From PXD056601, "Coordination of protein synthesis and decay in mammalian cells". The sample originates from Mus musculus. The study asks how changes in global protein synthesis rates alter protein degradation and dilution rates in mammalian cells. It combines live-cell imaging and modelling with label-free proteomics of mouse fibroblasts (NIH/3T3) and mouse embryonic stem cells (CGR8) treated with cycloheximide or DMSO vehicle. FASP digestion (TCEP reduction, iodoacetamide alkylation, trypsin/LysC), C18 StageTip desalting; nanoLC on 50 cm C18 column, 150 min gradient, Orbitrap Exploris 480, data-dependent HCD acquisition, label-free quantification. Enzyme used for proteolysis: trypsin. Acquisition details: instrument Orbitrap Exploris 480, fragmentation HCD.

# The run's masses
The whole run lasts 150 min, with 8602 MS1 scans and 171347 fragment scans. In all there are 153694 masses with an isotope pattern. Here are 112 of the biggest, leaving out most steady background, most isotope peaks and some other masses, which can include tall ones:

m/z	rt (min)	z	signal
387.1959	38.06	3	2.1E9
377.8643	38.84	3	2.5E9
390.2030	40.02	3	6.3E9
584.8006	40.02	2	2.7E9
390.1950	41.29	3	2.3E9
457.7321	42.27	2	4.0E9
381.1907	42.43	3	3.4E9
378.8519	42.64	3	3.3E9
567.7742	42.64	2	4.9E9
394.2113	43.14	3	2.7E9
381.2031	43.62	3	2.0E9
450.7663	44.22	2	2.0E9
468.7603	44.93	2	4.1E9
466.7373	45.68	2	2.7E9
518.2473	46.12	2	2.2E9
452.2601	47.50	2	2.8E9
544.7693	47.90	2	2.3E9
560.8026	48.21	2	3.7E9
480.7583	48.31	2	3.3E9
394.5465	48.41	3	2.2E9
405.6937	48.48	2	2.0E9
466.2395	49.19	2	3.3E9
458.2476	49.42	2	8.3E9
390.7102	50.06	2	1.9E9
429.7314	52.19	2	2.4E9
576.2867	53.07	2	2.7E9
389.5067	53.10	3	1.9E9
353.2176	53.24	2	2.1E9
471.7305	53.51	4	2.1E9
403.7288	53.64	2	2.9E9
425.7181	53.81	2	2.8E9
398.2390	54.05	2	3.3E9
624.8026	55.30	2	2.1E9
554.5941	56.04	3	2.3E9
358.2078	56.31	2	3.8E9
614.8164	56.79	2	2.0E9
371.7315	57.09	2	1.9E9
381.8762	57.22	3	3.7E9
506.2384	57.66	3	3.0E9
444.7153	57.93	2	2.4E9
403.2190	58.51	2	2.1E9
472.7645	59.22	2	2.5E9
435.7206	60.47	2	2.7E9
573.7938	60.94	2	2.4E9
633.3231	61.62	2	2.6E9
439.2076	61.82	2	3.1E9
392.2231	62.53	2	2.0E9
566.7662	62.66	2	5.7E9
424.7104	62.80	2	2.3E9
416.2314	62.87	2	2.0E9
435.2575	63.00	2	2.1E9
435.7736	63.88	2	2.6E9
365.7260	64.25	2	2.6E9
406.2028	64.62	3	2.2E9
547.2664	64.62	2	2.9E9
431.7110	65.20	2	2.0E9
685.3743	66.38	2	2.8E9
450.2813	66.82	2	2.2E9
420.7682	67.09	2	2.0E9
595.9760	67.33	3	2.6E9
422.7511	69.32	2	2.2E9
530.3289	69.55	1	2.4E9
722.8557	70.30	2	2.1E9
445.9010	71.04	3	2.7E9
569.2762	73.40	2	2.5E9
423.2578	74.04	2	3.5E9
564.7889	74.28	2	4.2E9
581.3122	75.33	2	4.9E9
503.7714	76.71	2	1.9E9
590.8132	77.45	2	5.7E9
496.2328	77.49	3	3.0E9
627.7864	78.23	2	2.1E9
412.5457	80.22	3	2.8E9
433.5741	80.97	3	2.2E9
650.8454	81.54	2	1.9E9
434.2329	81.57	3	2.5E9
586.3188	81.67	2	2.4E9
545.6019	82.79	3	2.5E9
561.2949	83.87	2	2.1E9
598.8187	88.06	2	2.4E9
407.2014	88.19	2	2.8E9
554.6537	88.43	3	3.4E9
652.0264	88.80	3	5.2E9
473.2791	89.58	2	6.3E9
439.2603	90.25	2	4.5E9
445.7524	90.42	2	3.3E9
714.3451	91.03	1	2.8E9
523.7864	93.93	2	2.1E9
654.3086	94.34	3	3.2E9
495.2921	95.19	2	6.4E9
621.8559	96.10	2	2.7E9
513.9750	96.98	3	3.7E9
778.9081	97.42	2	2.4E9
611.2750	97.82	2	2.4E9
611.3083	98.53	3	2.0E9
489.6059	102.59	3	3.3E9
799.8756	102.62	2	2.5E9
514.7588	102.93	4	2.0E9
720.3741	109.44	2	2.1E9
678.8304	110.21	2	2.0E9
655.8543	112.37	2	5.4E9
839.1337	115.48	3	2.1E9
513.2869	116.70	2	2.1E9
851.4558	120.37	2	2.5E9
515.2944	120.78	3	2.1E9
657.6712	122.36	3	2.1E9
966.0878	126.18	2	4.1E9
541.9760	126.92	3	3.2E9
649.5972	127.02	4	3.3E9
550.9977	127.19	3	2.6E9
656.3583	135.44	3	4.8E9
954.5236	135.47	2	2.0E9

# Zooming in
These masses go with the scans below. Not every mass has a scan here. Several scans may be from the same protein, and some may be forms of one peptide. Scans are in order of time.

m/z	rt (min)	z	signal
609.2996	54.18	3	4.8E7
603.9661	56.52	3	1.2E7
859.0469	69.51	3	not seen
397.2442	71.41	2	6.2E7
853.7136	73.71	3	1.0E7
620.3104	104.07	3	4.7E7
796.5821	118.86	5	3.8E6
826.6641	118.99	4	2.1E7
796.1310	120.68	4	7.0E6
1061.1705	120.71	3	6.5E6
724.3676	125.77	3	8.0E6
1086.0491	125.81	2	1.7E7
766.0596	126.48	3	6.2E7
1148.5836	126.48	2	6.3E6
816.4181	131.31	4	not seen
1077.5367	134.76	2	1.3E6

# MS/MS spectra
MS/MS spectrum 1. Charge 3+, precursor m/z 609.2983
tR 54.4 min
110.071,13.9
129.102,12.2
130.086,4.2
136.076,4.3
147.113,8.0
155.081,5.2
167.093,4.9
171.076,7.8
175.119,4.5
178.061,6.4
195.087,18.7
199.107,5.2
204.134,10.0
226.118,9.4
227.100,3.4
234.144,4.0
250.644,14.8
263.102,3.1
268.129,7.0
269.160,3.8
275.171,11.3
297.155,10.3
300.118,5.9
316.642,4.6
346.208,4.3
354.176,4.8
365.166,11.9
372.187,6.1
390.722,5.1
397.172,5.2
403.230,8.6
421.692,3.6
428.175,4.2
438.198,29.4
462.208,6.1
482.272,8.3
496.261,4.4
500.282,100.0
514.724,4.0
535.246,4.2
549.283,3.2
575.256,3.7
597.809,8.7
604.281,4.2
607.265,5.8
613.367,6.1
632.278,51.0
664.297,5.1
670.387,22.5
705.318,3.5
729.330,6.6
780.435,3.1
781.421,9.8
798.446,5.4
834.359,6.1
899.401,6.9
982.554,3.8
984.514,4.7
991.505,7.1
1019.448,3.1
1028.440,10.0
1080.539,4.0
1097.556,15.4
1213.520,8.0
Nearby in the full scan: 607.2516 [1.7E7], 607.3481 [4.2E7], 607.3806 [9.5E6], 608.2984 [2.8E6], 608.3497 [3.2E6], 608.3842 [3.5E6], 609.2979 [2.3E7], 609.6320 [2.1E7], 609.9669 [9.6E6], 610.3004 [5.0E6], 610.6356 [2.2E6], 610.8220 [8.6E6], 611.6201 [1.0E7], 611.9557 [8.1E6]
Identified fragments: 500.282 [y6], 632.278 [b7], 438.198 [internal P(ox)GPP(ox)G], 670.387 [y8], 195.087 [b2], 1097.556 [y12], 250.644 [y6^2+], 110.071 [Imm-H], 129.102 [y1-H2O], 365.166 [b8^2+], 275.171 [y3], 297.155 [internal PGAA], 204.134 [y2], 1028.440 [b11], 781.421 [y9-NH3], 226.118 [internal PGA], 597.809 [y13^2+], 403.230 [y5], 1213.520 [b13], 147.113 [y1], 171.076 [internal P(ox)G], 268.129 [internal P(ox)GP], 899.401 [b10], 729.330 [b8], 462.208 [b5], 613.367 [y7], 300.118 [internal P(ox)GE], 607.265 [b13^2+], 798.446 [y9], 155.081 [internal GP], 397.172 [internal PP(ox)GE], 167.093 [a2], 354.176 [internal PGAAG], 984.514 [y11], 316.642 [b7^2+], 346.208 [y4], 604.281 [a7], 428.175 [internal P(ox)GEQ], 535.246 [internal P(ox)GPP(ox)GP], 130.086 [y1-NH3], 514.724 [b11^2+], 1080.539 [y12-NH3], 575.256 [b6], 421.692 [b9^2+], 549.283 [y12^2+]
Hits: {"GHP(ox)GPP(ox)GPP(ox)GEQGLPGAAGK": "moderate"}
Protein: Collagen alpha-1(V) chain (Col5a1, O88207) (or a close relative), if the peptide is right

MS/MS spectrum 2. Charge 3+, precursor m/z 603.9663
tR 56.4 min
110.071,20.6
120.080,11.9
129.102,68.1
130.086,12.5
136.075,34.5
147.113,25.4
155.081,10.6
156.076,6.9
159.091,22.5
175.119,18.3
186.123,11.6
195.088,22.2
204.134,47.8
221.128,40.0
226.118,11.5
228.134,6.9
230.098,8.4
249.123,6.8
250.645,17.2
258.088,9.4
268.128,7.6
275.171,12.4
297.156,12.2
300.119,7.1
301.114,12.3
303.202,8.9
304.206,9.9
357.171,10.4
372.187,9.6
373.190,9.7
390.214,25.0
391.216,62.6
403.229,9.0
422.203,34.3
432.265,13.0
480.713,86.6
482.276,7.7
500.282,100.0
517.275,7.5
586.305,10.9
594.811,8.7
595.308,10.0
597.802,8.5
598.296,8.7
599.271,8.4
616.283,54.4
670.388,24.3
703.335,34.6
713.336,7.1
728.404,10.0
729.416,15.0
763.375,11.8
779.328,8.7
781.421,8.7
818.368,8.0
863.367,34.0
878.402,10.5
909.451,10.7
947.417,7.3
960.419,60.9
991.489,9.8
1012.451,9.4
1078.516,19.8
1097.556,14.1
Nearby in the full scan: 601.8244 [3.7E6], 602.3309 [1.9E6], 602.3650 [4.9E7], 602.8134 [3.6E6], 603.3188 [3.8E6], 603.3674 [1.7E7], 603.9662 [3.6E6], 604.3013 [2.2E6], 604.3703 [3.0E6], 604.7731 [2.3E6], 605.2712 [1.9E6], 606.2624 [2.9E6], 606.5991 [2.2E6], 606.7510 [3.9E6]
Identified fragments: 500.282 [y6], 129.102 [y1-H2O], 391.216 [y9-NH3^2+], 616.283 [b7], 204.134 [y2], 422.203 [internal PGPP(ox)G], 147.113 [y1], 670.388 [y8], 195.088 [b2], 110.071 [Imm-H], 250.645 [y6^2+], 1097.556 [y12], 130.086 [y1-NH3], 275.171 [y3], 297.156 [internal PGAA], 186.123 [y2-H2O], 226.118 [internal PGA], 357.171 [b8^2+], 1012.451 [b11], 403.229 [y5], 781.421 [y9-NH3], 598.296 [p-NH3^3+], 597.802 [y13^2+], 599.271 [b13^2+], 268.128 [internal GPP(ox)], 300.119 [internal P(ox)GE], 713.336 [b8]
Hits: {"GHPGPP(ox)GPP(ox)GEQGLPGAAGK": "very low", "GHP(ox)GPPGPP(ox)GEQGLPGAAGK": "very low"}
Same sequence; the site is what is uncertain.
Protein: Collagen alpha-1(V) chain (Col5a1, O88207) (or a close relative), if the peptide is right

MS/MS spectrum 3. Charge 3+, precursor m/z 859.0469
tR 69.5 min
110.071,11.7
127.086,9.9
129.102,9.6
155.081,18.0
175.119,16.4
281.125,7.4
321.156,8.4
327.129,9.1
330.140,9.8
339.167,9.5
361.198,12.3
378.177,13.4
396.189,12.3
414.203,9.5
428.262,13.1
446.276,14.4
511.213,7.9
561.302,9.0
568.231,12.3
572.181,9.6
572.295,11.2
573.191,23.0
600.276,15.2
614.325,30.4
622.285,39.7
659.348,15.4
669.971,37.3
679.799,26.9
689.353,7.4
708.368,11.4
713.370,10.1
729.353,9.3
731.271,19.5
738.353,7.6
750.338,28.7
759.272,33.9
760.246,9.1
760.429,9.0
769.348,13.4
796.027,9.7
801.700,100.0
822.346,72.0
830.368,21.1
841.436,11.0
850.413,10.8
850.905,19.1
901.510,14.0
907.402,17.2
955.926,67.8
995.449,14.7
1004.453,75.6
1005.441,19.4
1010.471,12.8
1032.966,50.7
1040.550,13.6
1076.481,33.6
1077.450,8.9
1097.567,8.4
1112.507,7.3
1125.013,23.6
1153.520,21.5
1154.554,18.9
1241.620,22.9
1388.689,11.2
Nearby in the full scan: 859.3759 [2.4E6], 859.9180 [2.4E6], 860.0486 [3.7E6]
Identified fragments: 801.700 [y25^3+], 1004.453 [y20^2+], 822.346 [y16^2+], 955.926 [y19^2+], 1032.966 [y21^2+], 622.285 [y12^2+], 1076.481 [y22^2+], 614.325 [y6], 679.799 [y13^2+], 1125.013 [y23^2+], 1153.520 [y24^2+], 155.081 [internal PG], 907.402 [y18^2+], 175.119 [y1], 995.449 [y20-H2O^2+], 769.348 [y24^3+], 428.262 [y4], 396.189 [internal PGPSG], 568.231 [b7], 127.086 [internal PG-CO], 339.167 [internal PGPS], 729.353 [y7], 327.129 [b4], 511.213 [b6]
Hits: {"GDPGPSGPPGIP(ox)GDDGERGDDGEVGPR": "moderate"}
Protein: Collagen alpha-1(V) chain (Col5a1, O88207), if the peptide is right

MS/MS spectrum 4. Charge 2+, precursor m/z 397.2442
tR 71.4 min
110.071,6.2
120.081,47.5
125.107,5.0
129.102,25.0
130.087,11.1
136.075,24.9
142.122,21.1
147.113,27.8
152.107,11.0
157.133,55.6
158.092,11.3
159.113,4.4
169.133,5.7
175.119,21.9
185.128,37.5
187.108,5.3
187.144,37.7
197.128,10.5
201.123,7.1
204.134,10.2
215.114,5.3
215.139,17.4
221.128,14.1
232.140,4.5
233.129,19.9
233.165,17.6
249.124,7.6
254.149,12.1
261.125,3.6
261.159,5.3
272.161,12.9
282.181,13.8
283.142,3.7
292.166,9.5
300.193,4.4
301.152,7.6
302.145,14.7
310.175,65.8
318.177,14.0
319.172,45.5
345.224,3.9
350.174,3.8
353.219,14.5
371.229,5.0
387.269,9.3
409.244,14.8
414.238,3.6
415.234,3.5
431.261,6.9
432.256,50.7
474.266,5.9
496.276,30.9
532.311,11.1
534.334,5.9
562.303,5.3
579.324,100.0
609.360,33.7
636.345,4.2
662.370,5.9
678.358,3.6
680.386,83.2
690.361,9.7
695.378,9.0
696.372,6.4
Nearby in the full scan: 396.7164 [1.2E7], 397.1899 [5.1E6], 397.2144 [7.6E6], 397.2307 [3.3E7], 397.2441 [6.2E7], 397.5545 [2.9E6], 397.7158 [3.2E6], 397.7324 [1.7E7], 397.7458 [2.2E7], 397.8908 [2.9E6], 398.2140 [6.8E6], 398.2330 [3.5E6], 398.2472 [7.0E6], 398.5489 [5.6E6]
Identified fragments: 310.175 [y2], 157.133 [a2], 185.128 [b2], 609.360 [y5], 496.276 [y4], 147.113 [y1], 129.102 [y1-H2O], 136.075 [Imm-Y], 409.244 [y3], 282.181 [internal LSV-H2O], 272.161 [internal ALS], 254.149 [internal ALS-H2O], 130.087 [y1-NH3], 292.166 [y2-H2O], 371.229 [internal ALSV], 300.193 [internal LSV]
Hits: {"IALSVYK": "very high"}
Protein: Collagen alpha-1(V) chain (Col5a1, O88207)

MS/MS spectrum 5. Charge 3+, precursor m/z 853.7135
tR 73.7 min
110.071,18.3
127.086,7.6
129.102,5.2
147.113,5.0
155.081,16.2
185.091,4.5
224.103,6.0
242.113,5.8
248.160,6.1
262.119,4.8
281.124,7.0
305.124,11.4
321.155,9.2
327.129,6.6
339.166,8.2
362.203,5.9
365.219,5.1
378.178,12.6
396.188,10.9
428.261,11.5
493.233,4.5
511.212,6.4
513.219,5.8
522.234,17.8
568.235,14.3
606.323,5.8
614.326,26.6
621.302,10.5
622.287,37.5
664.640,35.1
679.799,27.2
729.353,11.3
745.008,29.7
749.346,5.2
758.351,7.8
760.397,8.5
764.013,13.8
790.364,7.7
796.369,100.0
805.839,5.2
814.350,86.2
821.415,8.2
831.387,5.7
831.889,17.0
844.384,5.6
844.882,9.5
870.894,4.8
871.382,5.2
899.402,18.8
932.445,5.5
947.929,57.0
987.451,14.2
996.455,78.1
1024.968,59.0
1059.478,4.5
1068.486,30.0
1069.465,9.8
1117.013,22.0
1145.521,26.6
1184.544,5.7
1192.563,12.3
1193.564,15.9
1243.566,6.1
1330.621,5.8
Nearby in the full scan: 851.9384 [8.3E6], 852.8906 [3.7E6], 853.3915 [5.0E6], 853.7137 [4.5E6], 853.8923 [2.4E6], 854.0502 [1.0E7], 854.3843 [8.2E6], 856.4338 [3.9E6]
Identified fragments: 796.369 [y25^3+], 814.350 [y16^2+], 996.455 [y20^2+], 1024.968 [y21^2+], 947.929 [y19^2+], 622.287 [y12^2+], 1068.486 [y22^2+], 679.799 [y13^2+], 1145.521 [y24^2+], 614.326 [y6], 1117.013 [y23^2+], 899.402 [y18^2+], 155.081 [internal PG], 568.235 [b7], 987.451 [y20-H2O^2+], 764.013 [y24^3+], 428.261 [y4], 729.353 [y7], 396.188 [internal PGPSG], 339.166 [internal PGPS], 127.086 [internal PG-CO], 327.129 [b4], 511.212 [b6], 1243.566 [y12], 242.113 [a3], 844.384 [y8], 932.445 [b11], 805.839 [y16-NH3^2+], 365.219 [internal PPGI], 870.894 [y17^2+], 185.091 [internal PS], 1059.478 [y22-H2O^2+]
Hits: {"GDPGPSGPPGIPGDDGERGDDGEVGPR": "very high"}
Protein: Collagen alpha-1(V) chain (Col5a1, O88207)

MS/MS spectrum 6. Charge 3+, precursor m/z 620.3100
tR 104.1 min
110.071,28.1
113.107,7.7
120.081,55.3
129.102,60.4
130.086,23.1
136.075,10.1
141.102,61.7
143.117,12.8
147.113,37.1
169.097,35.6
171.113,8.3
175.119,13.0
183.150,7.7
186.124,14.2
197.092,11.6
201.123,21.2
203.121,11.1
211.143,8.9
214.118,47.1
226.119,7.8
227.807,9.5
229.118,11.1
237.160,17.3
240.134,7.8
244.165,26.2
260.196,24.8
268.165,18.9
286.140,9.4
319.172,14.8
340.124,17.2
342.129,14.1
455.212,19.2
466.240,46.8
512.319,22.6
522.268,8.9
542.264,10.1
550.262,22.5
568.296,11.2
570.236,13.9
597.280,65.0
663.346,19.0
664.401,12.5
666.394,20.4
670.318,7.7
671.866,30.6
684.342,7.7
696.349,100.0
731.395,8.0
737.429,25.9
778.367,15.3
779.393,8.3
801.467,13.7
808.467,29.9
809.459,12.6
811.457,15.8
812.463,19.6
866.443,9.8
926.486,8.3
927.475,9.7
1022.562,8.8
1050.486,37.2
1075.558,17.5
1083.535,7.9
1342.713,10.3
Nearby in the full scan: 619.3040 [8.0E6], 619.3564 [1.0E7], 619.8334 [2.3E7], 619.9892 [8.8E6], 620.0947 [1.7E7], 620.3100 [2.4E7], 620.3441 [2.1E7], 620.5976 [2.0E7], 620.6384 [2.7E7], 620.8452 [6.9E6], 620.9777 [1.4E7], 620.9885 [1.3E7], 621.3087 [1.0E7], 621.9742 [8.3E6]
Identified fragments: 696.349 [y6], 597.280 [y5], 120.081 [Imm-F], 466.240 [y4], 1050.486 [b10], 110.071 [Imm-H], 550.262 [b5], 663.346 [b6], 340.124 [b3], 778.367 [b7], 319.172 [y3], 175.119 [y1], 866.443 [y8], 522.268 [a5]
Hits: {"SDHPIIDTNGIVMFGSR": "very high"}
Protein: Collagen alpha-1(V) chain (Col5a1, O88207)

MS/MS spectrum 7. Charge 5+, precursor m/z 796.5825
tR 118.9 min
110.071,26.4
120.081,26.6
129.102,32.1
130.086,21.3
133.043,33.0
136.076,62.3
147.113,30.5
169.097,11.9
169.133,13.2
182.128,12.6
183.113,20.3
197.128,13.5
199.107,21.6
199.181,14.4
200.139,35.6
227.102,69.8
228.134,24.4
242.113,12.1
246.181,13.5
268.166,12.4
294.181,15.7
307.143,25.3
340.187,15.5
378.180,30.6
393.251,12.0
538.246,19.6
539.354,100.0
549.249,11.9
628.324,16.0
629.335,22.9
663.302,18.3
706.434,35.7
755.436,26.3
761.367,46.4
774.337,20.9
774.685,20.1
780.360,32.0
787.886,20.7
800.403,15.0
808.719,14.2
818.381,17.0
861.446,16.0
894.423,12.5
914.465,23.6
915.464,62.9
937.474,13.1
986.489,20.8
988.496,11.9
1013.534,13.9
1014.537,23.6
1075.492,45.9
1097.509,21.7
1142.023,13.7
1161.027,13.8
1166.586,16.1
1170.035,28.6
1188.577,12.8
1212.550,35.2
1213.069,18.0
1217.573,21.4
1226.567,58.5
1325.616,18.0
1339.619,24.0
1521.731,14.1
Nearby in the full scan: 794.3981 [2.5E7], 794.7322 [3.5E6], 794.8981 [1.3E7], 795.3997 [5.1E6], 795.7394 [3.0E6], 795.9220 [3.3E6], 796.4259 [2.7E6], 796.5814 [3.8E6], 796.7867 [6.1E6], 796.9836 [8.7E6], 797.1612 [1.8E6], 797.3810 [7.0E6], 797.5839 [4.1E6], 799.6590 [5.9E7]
Identified fragments: 539.354 [y5], 915.464 [y8], 1226.567 [b22^2+], 1075.492 [y9], 133.043 [Imm-C(cam)], 129.102 [y1-H2O], 780.360 [b21^3+], 147.113 [y1], 1170.035 [b21^2+], 110.071 [Imm-H], 755.436 [y7], 1339.619 [b24^2+], 1217.573 [b22-H2O^2+], 130.086 [y1-NH3], 538.246 [y9^2+], 294.181 [internal PPV], 340.187 [internal LPE], 1161.027 [b21-H2O^2+], 246.181 [y2], 1188.577 [y10], 268.166 [internal GLP], 393.251 [internal PPVV]
Hits: {"EEAEEDPHRVNGEVPHLDLDGLPEIIC(cam)C(cam)SEPPVVK": "high"}
Protein: Band 4.1-like protein 2 (Epb41l2, O70318)

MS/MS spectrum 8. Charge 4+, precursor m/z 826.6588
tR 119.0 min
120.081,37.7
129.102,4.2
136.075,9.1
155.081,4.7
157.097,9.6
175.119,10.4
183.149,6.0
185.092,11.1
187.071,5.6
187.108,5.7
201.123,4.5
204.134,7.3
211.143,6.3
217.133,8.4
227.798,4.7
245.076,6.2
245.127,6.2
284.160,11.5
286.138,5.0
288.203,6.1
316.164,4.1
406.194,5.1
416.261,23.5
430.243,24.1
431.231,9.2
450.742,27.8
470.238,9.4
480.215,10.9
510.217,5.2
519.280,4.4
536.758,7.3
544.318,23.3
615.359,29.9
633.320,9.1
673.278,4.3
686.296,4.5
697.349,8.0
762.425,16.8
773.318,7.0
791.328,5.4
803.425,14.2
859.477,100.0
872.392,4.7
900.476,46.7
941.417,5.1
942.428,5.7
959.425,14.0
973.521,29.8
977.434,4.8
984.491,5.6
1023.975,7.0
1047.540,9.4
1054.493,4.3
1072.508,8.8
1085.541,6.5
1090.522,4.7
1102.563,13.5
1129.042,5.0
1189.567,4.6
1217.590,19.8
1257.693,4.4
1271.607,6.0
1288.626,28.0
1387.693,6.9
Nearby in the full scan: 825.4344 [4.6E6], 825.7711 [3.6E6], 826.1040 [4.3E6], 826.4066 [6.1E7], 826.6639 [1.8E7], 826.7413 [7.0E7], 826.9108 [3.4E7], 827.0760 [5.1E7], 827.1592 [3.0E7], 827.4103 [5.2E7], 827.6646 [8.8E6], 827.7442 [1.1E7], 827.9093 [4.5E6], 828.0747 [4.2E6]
Identified fragments: 900.476 [y9], 120.081 [Imm-F], 450.742 [y9^2+], 544.318 [b5], 803.425 [y8], 284.160 [b3], 185.092 [b2], 157.097 [a2], 1047.540 [y10], 431.231 [b4], 136.075 [Imm-Y], 633.320 [y6], 1072.508 [b19^2+], 204.134 [y2], 1023.975 [b18^2+], 187.108 [y2-NH3], 510.217 [internal PGPEE], 406.194 [y4], 1129.042 [b20^2+], 1257.693 [y12], 519.280 [y5], 673.278 [internal PGPEEY], 129.102 [y1-H2O]
Hits: {"SPVFLYEDHTGKPGPEEYPLFPGINLSDGK": "very high"}
Protein: Collagen alpha-1(V) chain (Col5a1, O88207)
Probable co-eluting peptide: VSNGAGSMSVSLVADENPFAQGALR (3+, m/z 826.41): 175.119 [y1], 288.203 [y2], 416.261 [y4], 615.359 [y6], 762.425 [y7], 859.477 [y8], 973.521 [y9], 977.434 [b11], 1090.522 [b12], 1102.563 [y10], 1217.590 [y11], 1288.626 [y12], 1387.693 [y13]

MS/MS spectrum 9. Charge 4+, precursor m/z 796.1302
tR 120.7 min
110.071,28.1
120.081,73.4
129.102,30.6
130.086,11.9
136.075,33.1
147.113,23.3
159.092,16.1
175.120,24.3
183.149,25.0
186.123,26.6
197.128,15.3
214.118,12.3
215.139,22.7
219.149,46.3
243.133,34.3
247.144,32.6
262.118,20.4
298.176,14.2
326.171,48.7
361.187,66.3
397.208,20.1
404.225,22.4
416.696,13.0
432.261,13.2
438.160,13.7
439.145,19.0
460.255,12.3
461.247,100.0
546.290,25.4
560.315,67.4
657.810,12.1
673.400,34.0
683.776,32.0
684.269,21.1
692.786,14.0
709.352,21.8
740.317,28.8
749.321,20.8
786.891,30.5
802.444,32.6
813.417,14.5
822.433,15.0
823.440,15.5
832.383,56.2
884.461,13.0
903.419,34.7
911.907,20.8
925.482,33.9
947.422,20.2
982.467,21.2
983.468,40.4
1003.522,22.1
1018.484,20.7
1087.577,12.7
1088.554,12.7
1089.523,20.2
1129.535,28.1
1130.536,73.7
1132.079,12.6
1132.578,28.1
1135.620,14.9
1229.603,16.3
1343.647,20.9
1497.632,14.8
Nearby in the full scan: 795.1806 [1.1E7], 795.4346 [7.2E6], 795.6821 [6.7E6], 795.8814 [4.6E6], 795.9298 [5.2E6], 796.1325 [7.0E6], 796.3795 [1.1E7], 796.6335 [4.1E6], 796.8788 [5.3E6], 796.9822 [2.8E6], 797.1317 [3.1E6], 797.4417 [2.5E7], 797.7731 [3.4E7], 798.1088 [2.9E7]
Identified fragments: 1130.536 [b20-H2O^2+], 832.383 [y7], 326.171 [internal PID], 903.419 [y8], 136.075 [Imm-Y], 683.776 [b11-H2O^2+], 129.102 [y1-H2O], 740.317 [b12-H2O^2+], 110.071 [Imm-H], 186.123 [y2-H2O], 147.113 [y1], 684.269 [b11-NH3^2+], 749.321 [b12^2+], 911.907 [b15^2+], 947.422 [b16^2+], 1089.523 [y10], 397.208 [internal PIDA], 159.092 [Imm-W], 1497.632 [b12], 298.176 [internal SLP], 692.786 [b11^2+], 416.696 [y7^2+], 130.086 [y1-NH3]
Hits: {"ENEEHHYINMSLPIDAVVSVAPEESWGK as its M+1 isotope": "high"}
Probable co-eluting peptide: VFNVFC(cam)LYGNVEK (2+, m/z 794.89): 247.144 [b2], 361.187 [b3], 460.255 [b4], 546.290 [y5], 709.352 [y6], 822.433 [y7], 982.467 [y8], 1129.535 [y9]

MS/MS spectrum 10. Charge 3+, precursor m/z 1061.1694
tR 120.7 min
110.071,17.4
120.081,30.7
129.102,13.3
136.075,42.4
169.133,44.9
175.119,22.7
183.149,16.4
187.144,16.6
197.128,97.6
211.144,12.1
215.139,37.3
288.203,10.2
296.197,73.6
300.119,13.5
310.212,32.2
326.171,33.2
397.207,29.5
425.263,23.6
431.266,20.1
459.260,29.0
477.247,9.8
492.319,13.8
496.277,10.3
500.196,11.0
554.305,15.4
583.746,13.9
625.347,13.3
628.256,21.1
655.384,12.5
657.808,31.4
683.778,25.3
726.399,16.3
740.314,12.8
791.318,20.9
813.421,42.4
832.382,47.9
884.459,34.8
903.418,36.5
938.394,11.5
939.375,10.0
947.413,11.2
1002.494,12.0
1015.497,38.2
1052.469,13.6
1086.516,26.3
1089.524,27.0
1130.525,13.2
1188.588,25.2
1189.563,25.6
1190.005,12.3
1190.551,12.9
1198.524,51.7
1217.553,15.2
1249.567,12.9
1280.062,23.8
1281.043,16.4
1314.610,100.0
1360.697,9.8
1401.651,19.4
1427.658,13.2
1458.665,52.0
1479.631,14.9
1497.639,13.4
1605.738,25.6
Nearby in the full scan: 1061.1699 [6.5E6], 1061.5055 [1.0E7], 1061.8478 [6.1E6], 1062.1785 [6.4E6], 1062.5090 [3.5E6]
Identified fragments: 1314.610 [y12], 197.128 [b2-H2O], 296.197 [internal PVV], 1458.665 [y14], 1198.524 [y22^2+], 813.421 [y7], 136.075 [Imm-Y], 1015.497 [y9], 215.139 [b2], 884.459 [y8], 310.212 [b3-H2O], 657.808 [y12^2+], 120.081 [Imm-F], 459.260 [internal PVVY], 1605.738 [y15], 1280.062 [y23^2+], 425.263 [y3], 175.119 [y1], 628.256 [internal PDGTEQ], 1401.651 [y13], 110.071 [Imm-H], 187.144 [a2], 183.149 [internal IP-CO], 726.399 [y6], 554.305 [y4], 1217.553 [y11], 300.119 [internal PSD], 625.347 [y5], 1130.525 [y10], 1427.658 [y26^2+], 1190.005 [y22-NH3^2+], 211.144 [internal IP], 500.196 [internal PDGTE], 288.203 [y2]
Hits: {"LTIPVVYPDGTEQYFGSPSDMASTAEHIR": "high"}
Protein: SEC14 domain and spectrin repeat-containing protein 1 (Sestd1, Q80UK0)

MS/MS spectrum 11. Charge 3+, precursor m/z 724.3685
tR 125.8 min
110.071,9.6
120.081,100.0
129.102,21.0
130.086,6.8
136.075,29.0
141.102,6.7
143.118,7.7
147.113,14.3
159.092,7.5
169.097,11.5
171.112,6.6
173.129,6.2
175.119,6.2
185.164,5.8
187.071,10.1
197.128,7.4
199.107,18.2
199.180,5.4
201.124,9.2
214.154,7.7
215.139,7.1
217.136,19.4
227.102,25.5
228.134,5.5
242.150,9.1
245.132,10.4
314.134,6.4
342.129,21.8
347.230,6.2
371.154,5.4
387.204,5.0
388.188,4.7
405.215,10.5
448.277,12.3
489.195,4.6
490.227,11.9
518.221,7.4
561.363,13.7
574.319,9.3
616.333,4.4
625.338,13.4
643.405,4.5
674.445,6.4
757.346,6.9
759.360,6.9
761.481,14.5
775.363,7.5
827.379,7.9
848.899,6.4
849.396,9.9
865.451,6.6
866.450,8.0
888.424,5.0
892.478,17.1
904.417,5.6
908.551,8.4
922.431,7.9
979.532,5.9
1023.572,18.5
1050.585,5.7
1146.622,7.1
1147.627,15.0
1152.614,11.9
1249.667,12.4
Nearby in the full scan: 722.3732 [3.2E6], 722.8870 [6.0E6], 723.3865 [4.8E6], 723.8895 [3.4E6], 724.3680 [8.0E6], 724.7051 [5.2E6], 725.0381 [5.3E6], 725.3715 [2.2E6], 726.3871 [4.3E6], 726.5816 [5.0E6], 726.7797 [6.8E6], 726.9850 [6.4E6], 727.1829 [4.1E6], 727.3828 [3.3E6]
Identified fragments: 120.081 [Imm-F], 136.075 [Imm-Y], 227.102 [internal PE], 342.129 [internal PED], 129.102 [y1-H2O], 1023.572 [y9], 199.107 [internal PE-CO], 761.481 [y7], 147.113 [y1], 561.363 [y5], 625.338 [y11^2+], 1249.667 [y11], 448.277 [y4], 1152.614 [y10], 405.215 [b3], 201.124 [internal SI], 242.150 [b2], 908.551 [y8], 922.431 [b8], 214.154 [a2], 775.363 [b7], 197.128 [internal LT-H2O], 518.221 [internal PESGF], 215.139 [internal LT], 757.346 [b7-H2O], 130.086 [y1-NH3], 314.134 [internal PES], 674.445 [y6], 173.129 [internal SI-CO], 347.230 [y3], 904.417 [b8-H2O], 371.154 [internal PESG], 387.204 [b3-H2O], 388.188 [b3-NH3], 489.195 [internal FPED], 616.333 [y11-H2O^2+]
Hits: {"QLYPESGFPEDFSILTTVK": "very high"}
Protein: Collagen alpha-1(V) chain (Col5a1, O88207)

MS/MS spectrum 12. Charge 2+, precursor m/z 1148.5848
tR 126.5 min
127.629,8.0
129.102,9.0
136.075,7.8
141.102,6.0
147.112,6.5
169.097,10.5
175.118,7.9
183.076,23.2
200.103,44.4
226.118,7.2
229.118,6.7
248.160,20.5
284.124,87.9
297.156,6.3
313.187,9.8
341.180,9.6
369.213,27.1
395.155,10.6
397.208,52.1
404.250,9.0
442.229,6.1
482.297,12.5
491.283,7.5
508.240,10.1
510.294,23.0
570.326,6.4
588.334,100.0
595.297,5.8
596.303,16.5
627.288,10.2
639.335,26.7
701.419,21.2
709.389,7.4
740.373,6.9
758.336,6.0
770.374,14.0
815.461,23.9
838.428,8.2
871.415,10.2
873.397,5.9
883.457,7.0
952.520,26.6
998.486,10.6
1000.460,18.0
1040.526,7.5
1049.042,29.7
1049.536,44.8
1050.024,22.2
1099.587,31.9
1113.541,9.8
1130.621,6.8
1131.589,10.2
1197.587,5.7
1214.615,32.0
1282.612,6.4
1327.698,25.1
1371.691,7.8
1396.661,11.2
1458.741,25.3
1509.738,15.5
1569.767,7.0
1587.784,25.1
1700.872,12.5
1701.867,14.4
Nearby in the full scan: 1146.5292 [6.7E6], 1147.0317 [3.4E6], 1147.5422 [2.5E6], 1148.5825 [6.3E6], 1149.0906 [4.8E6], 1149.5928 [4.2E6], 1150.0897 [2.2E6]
Identified fragments: 588.334 [y6], 284.124 [internal PAD], 397.208 [internal PADL], 1049.536 [y19^2+ isotope], 200.103 [b2], 1214.615 [y11], 1099.587 [y10], 1049.042 [y19^2+], 639.335 [internal PADLLE], 952.520 [y9], 1458.741 [y13], 1587.784 [y14], 1327.698 [y12], 815.461 [y8], 183.076 [b2-NH3], 510.294 [internal PADLL], 701.419 [y7], 248.160 [y2], 596.303 [b6], 1701.867 [y15 isotope], 1700.872 [y15], 169.097 [internal PA], 341.180 [internal PSGV], 129.102 [y1-H2O], 404.250 [y4], 838.428 [b8], 491.283 [y5], 1040.526 [y19-NH3^2+], 709.389 [b7], 226.118 [internal QP], 1569.767 [y14-H2O], 229.118 [internal DL], 147.112 [y1], 570.326 [y6-H2O], 297.156 [b3], 442.229 [internal PSGVT], 141.102 [internal PA-CO], 1197.587 [b11]
Hits: {"AQPADLLEMLDFHNLPSGVTK": "very high"}
Protein: Collagen alpha-1(V) chain (Col5a1, O88207)

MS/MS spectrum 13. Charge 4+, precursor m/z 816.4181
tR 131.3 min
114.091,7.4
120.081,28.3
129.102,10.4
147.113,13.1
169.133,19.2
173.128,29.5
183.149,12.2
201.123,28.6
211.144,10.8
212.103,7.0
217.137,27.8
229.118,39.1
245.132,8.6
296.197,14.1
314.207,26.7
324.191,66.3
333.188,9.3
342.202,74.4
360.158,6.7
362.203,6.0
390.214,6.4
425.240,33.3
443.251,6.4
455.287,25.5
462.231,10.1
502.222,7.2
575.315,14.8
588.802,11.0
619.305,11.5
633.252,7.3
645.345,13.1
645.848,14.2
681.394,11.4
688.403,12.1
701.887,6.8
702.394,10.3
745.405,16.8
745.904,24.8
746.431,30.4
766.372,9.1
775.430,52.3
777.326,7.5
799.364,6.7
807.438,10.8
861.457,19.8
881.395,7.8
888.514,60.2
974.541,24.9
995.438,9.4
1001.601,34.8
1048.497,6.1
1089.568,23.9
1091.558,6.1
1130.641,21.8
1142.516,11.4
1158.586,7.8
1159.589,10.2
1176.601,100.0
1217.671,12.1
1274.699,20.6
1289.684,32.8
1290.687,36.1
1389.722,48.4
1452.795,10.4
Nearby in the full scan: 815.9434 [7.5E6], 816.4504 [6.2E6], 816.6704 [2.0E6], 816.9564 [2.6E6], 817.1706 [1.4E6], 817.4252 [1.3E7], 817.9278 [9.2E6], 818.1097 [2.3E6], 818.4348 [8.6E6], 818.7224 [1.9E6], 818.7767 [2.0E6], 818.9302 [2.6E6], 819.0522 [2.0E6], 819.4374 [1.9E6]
Identified fragments: 342.202 [internal VLE], 324.191 [internal VLE-H2O], 775.430 [b14^2+], 425.240 [b4-H2O], 173.128 [a2], 201.123 [b2], 120.081 [Imm-F], 314.207 [b3], 455.287 [internal VLEI], 296.197 [b3-H2O], 147.113 [y1], 619.305 [y6], 1142.516 [y10], 681.394 [internal PKVEQV], 1452.795 [b13], 129.102 [y1-H2O], 995.438 [y9], 766.372 [y7], 881.395 [y8], 360.158 [internal DIM], 443.251 [b4], 362.203 [y3]
Hits: {"TVLEIDTPKVEQVPIVDIMFNDFGEASQK": "high"}
Protein: Collagen alpha-1(V) chain (Col5a1, O88207)

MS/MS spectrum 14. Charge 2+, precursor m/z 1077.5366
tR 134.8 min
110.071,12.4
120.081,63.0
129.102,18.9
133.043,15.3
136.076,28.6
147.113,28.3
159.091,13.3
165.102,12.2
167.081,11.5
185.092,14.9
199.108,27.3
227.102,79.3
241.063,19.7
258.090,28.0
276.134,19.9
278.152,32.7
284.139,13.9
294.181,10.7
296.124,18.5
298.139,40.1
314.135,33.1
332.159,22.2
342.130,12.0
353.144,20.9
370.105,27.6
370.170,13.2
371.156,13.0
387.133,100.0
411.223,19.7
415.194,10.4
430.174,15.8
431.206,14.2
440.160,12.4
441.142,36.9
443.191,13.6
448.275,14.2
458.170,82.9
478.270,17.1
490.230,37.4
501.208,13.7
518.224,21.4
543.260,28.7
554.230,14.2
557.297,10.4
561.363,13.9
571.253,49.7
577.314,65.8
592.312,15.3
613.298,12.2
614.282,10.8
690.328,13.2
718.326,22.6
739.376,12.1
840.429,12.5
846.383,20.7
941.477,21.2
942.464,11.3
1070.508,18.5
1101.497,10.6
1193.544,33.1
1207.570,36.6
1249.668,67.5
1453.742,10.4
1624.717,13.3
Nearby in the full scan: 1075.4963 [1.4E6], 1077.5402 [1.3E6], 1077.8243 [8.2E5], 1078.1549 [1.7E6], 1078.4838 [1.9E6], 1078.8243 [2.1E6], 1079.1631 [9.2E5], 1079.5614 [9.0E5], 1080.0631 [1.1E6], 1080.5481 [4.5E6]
Compared with scan 11, the neutral mass is about 17.03 Da lighter. The peaks in common include scan 11's y1, y4, y5 and y11.
Identified fragments: 1249.668 [y11], 120.081 [Imm-F], 136.076 [Imm-Y], 147.113 [y1], 129.102 [y1-H2O], 448.275 [y4], 561.363 [y5], 371.156 [b3-NH3], 614.282 [b5], 1453.742 [y13]
Hits: {"(pyro)-QLYPESGFPEDFSILTTVK": "high"}
Protein: Collagen alpha-1(V) chain (Col5a1, O88207)

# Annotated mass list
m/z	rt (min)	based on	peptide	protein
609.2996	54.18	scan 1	GHP(ox)GPP(ox)GPP(ox)GEQGLPGAAGK (uncertain)	Col5a1 (or a close relative), if the peptide is right
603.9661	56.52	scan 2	GHPGPP(ox)GPP(ox)GEQGLPGAAGK (only a guess)	Col5a1 (or a close relative), if the peptide is right
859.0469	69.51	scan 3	GDPGPSGPPGIP(ox)GDDGERGDDGEVGPR (uncertain)	Col5a1, if the peptide is right
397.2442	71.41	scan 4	IALSVYK	Col5a1
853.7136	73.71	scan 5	GDPGPSGPPGIPGDDGERGDDGEVGPR	Col5a1
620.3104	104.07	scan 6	SDHPIIDTNGIVMFGSR	Col5a1
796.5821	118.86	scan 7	EEAEEDPHRVNGEVPHLDLDGLPEIIC(cam)C(cam)SEPPVVK	Epb41l2
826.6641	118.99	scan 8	SPVFLYEDHTGKPGPEEYPLFPGINLSDGK	Col5a1
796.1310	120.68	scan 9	ENEEHHYINMSLPIDAVVSVAPEESWGK as its M+1 isotope	-
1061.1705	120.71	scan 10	LTIPVVYPDGTEQYFGSPSDMASTAEHIR	Sestd1
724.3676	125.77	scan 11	QLYPESGFPEDFSILTTVK	Col5a1
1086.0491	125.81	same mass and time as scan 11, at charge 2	QLYPESGFPEDFSILTTVK	Col5a1
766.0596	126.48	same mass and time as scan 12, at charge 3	AQPADLLEMLDFHNLPSGVTK	Col5a1
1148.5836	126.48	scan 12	AQPADLLEMLDFHNLPSGVTK	Col5a1
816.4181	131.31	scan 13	TVLEIDTPKVEQVPIVDIMFNDFGEASQK	Col5a1
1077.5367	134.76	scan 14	(pyro)-QLYPESGFPEDFSILTTVK	Col5a1

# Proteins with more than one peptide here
- Scans 4, 5, 6, 8, 11, 12, 13 and 14: 7 peptides of Collagen alpha-1(V) chain (Col5a1, O88207). These scans cover residues 37-57, 89-107, 135-164, 168-174, 194-210, 646-672 and 1798-1826 of its 1838 residues. Scans 1, 2 and 3 may belong here too.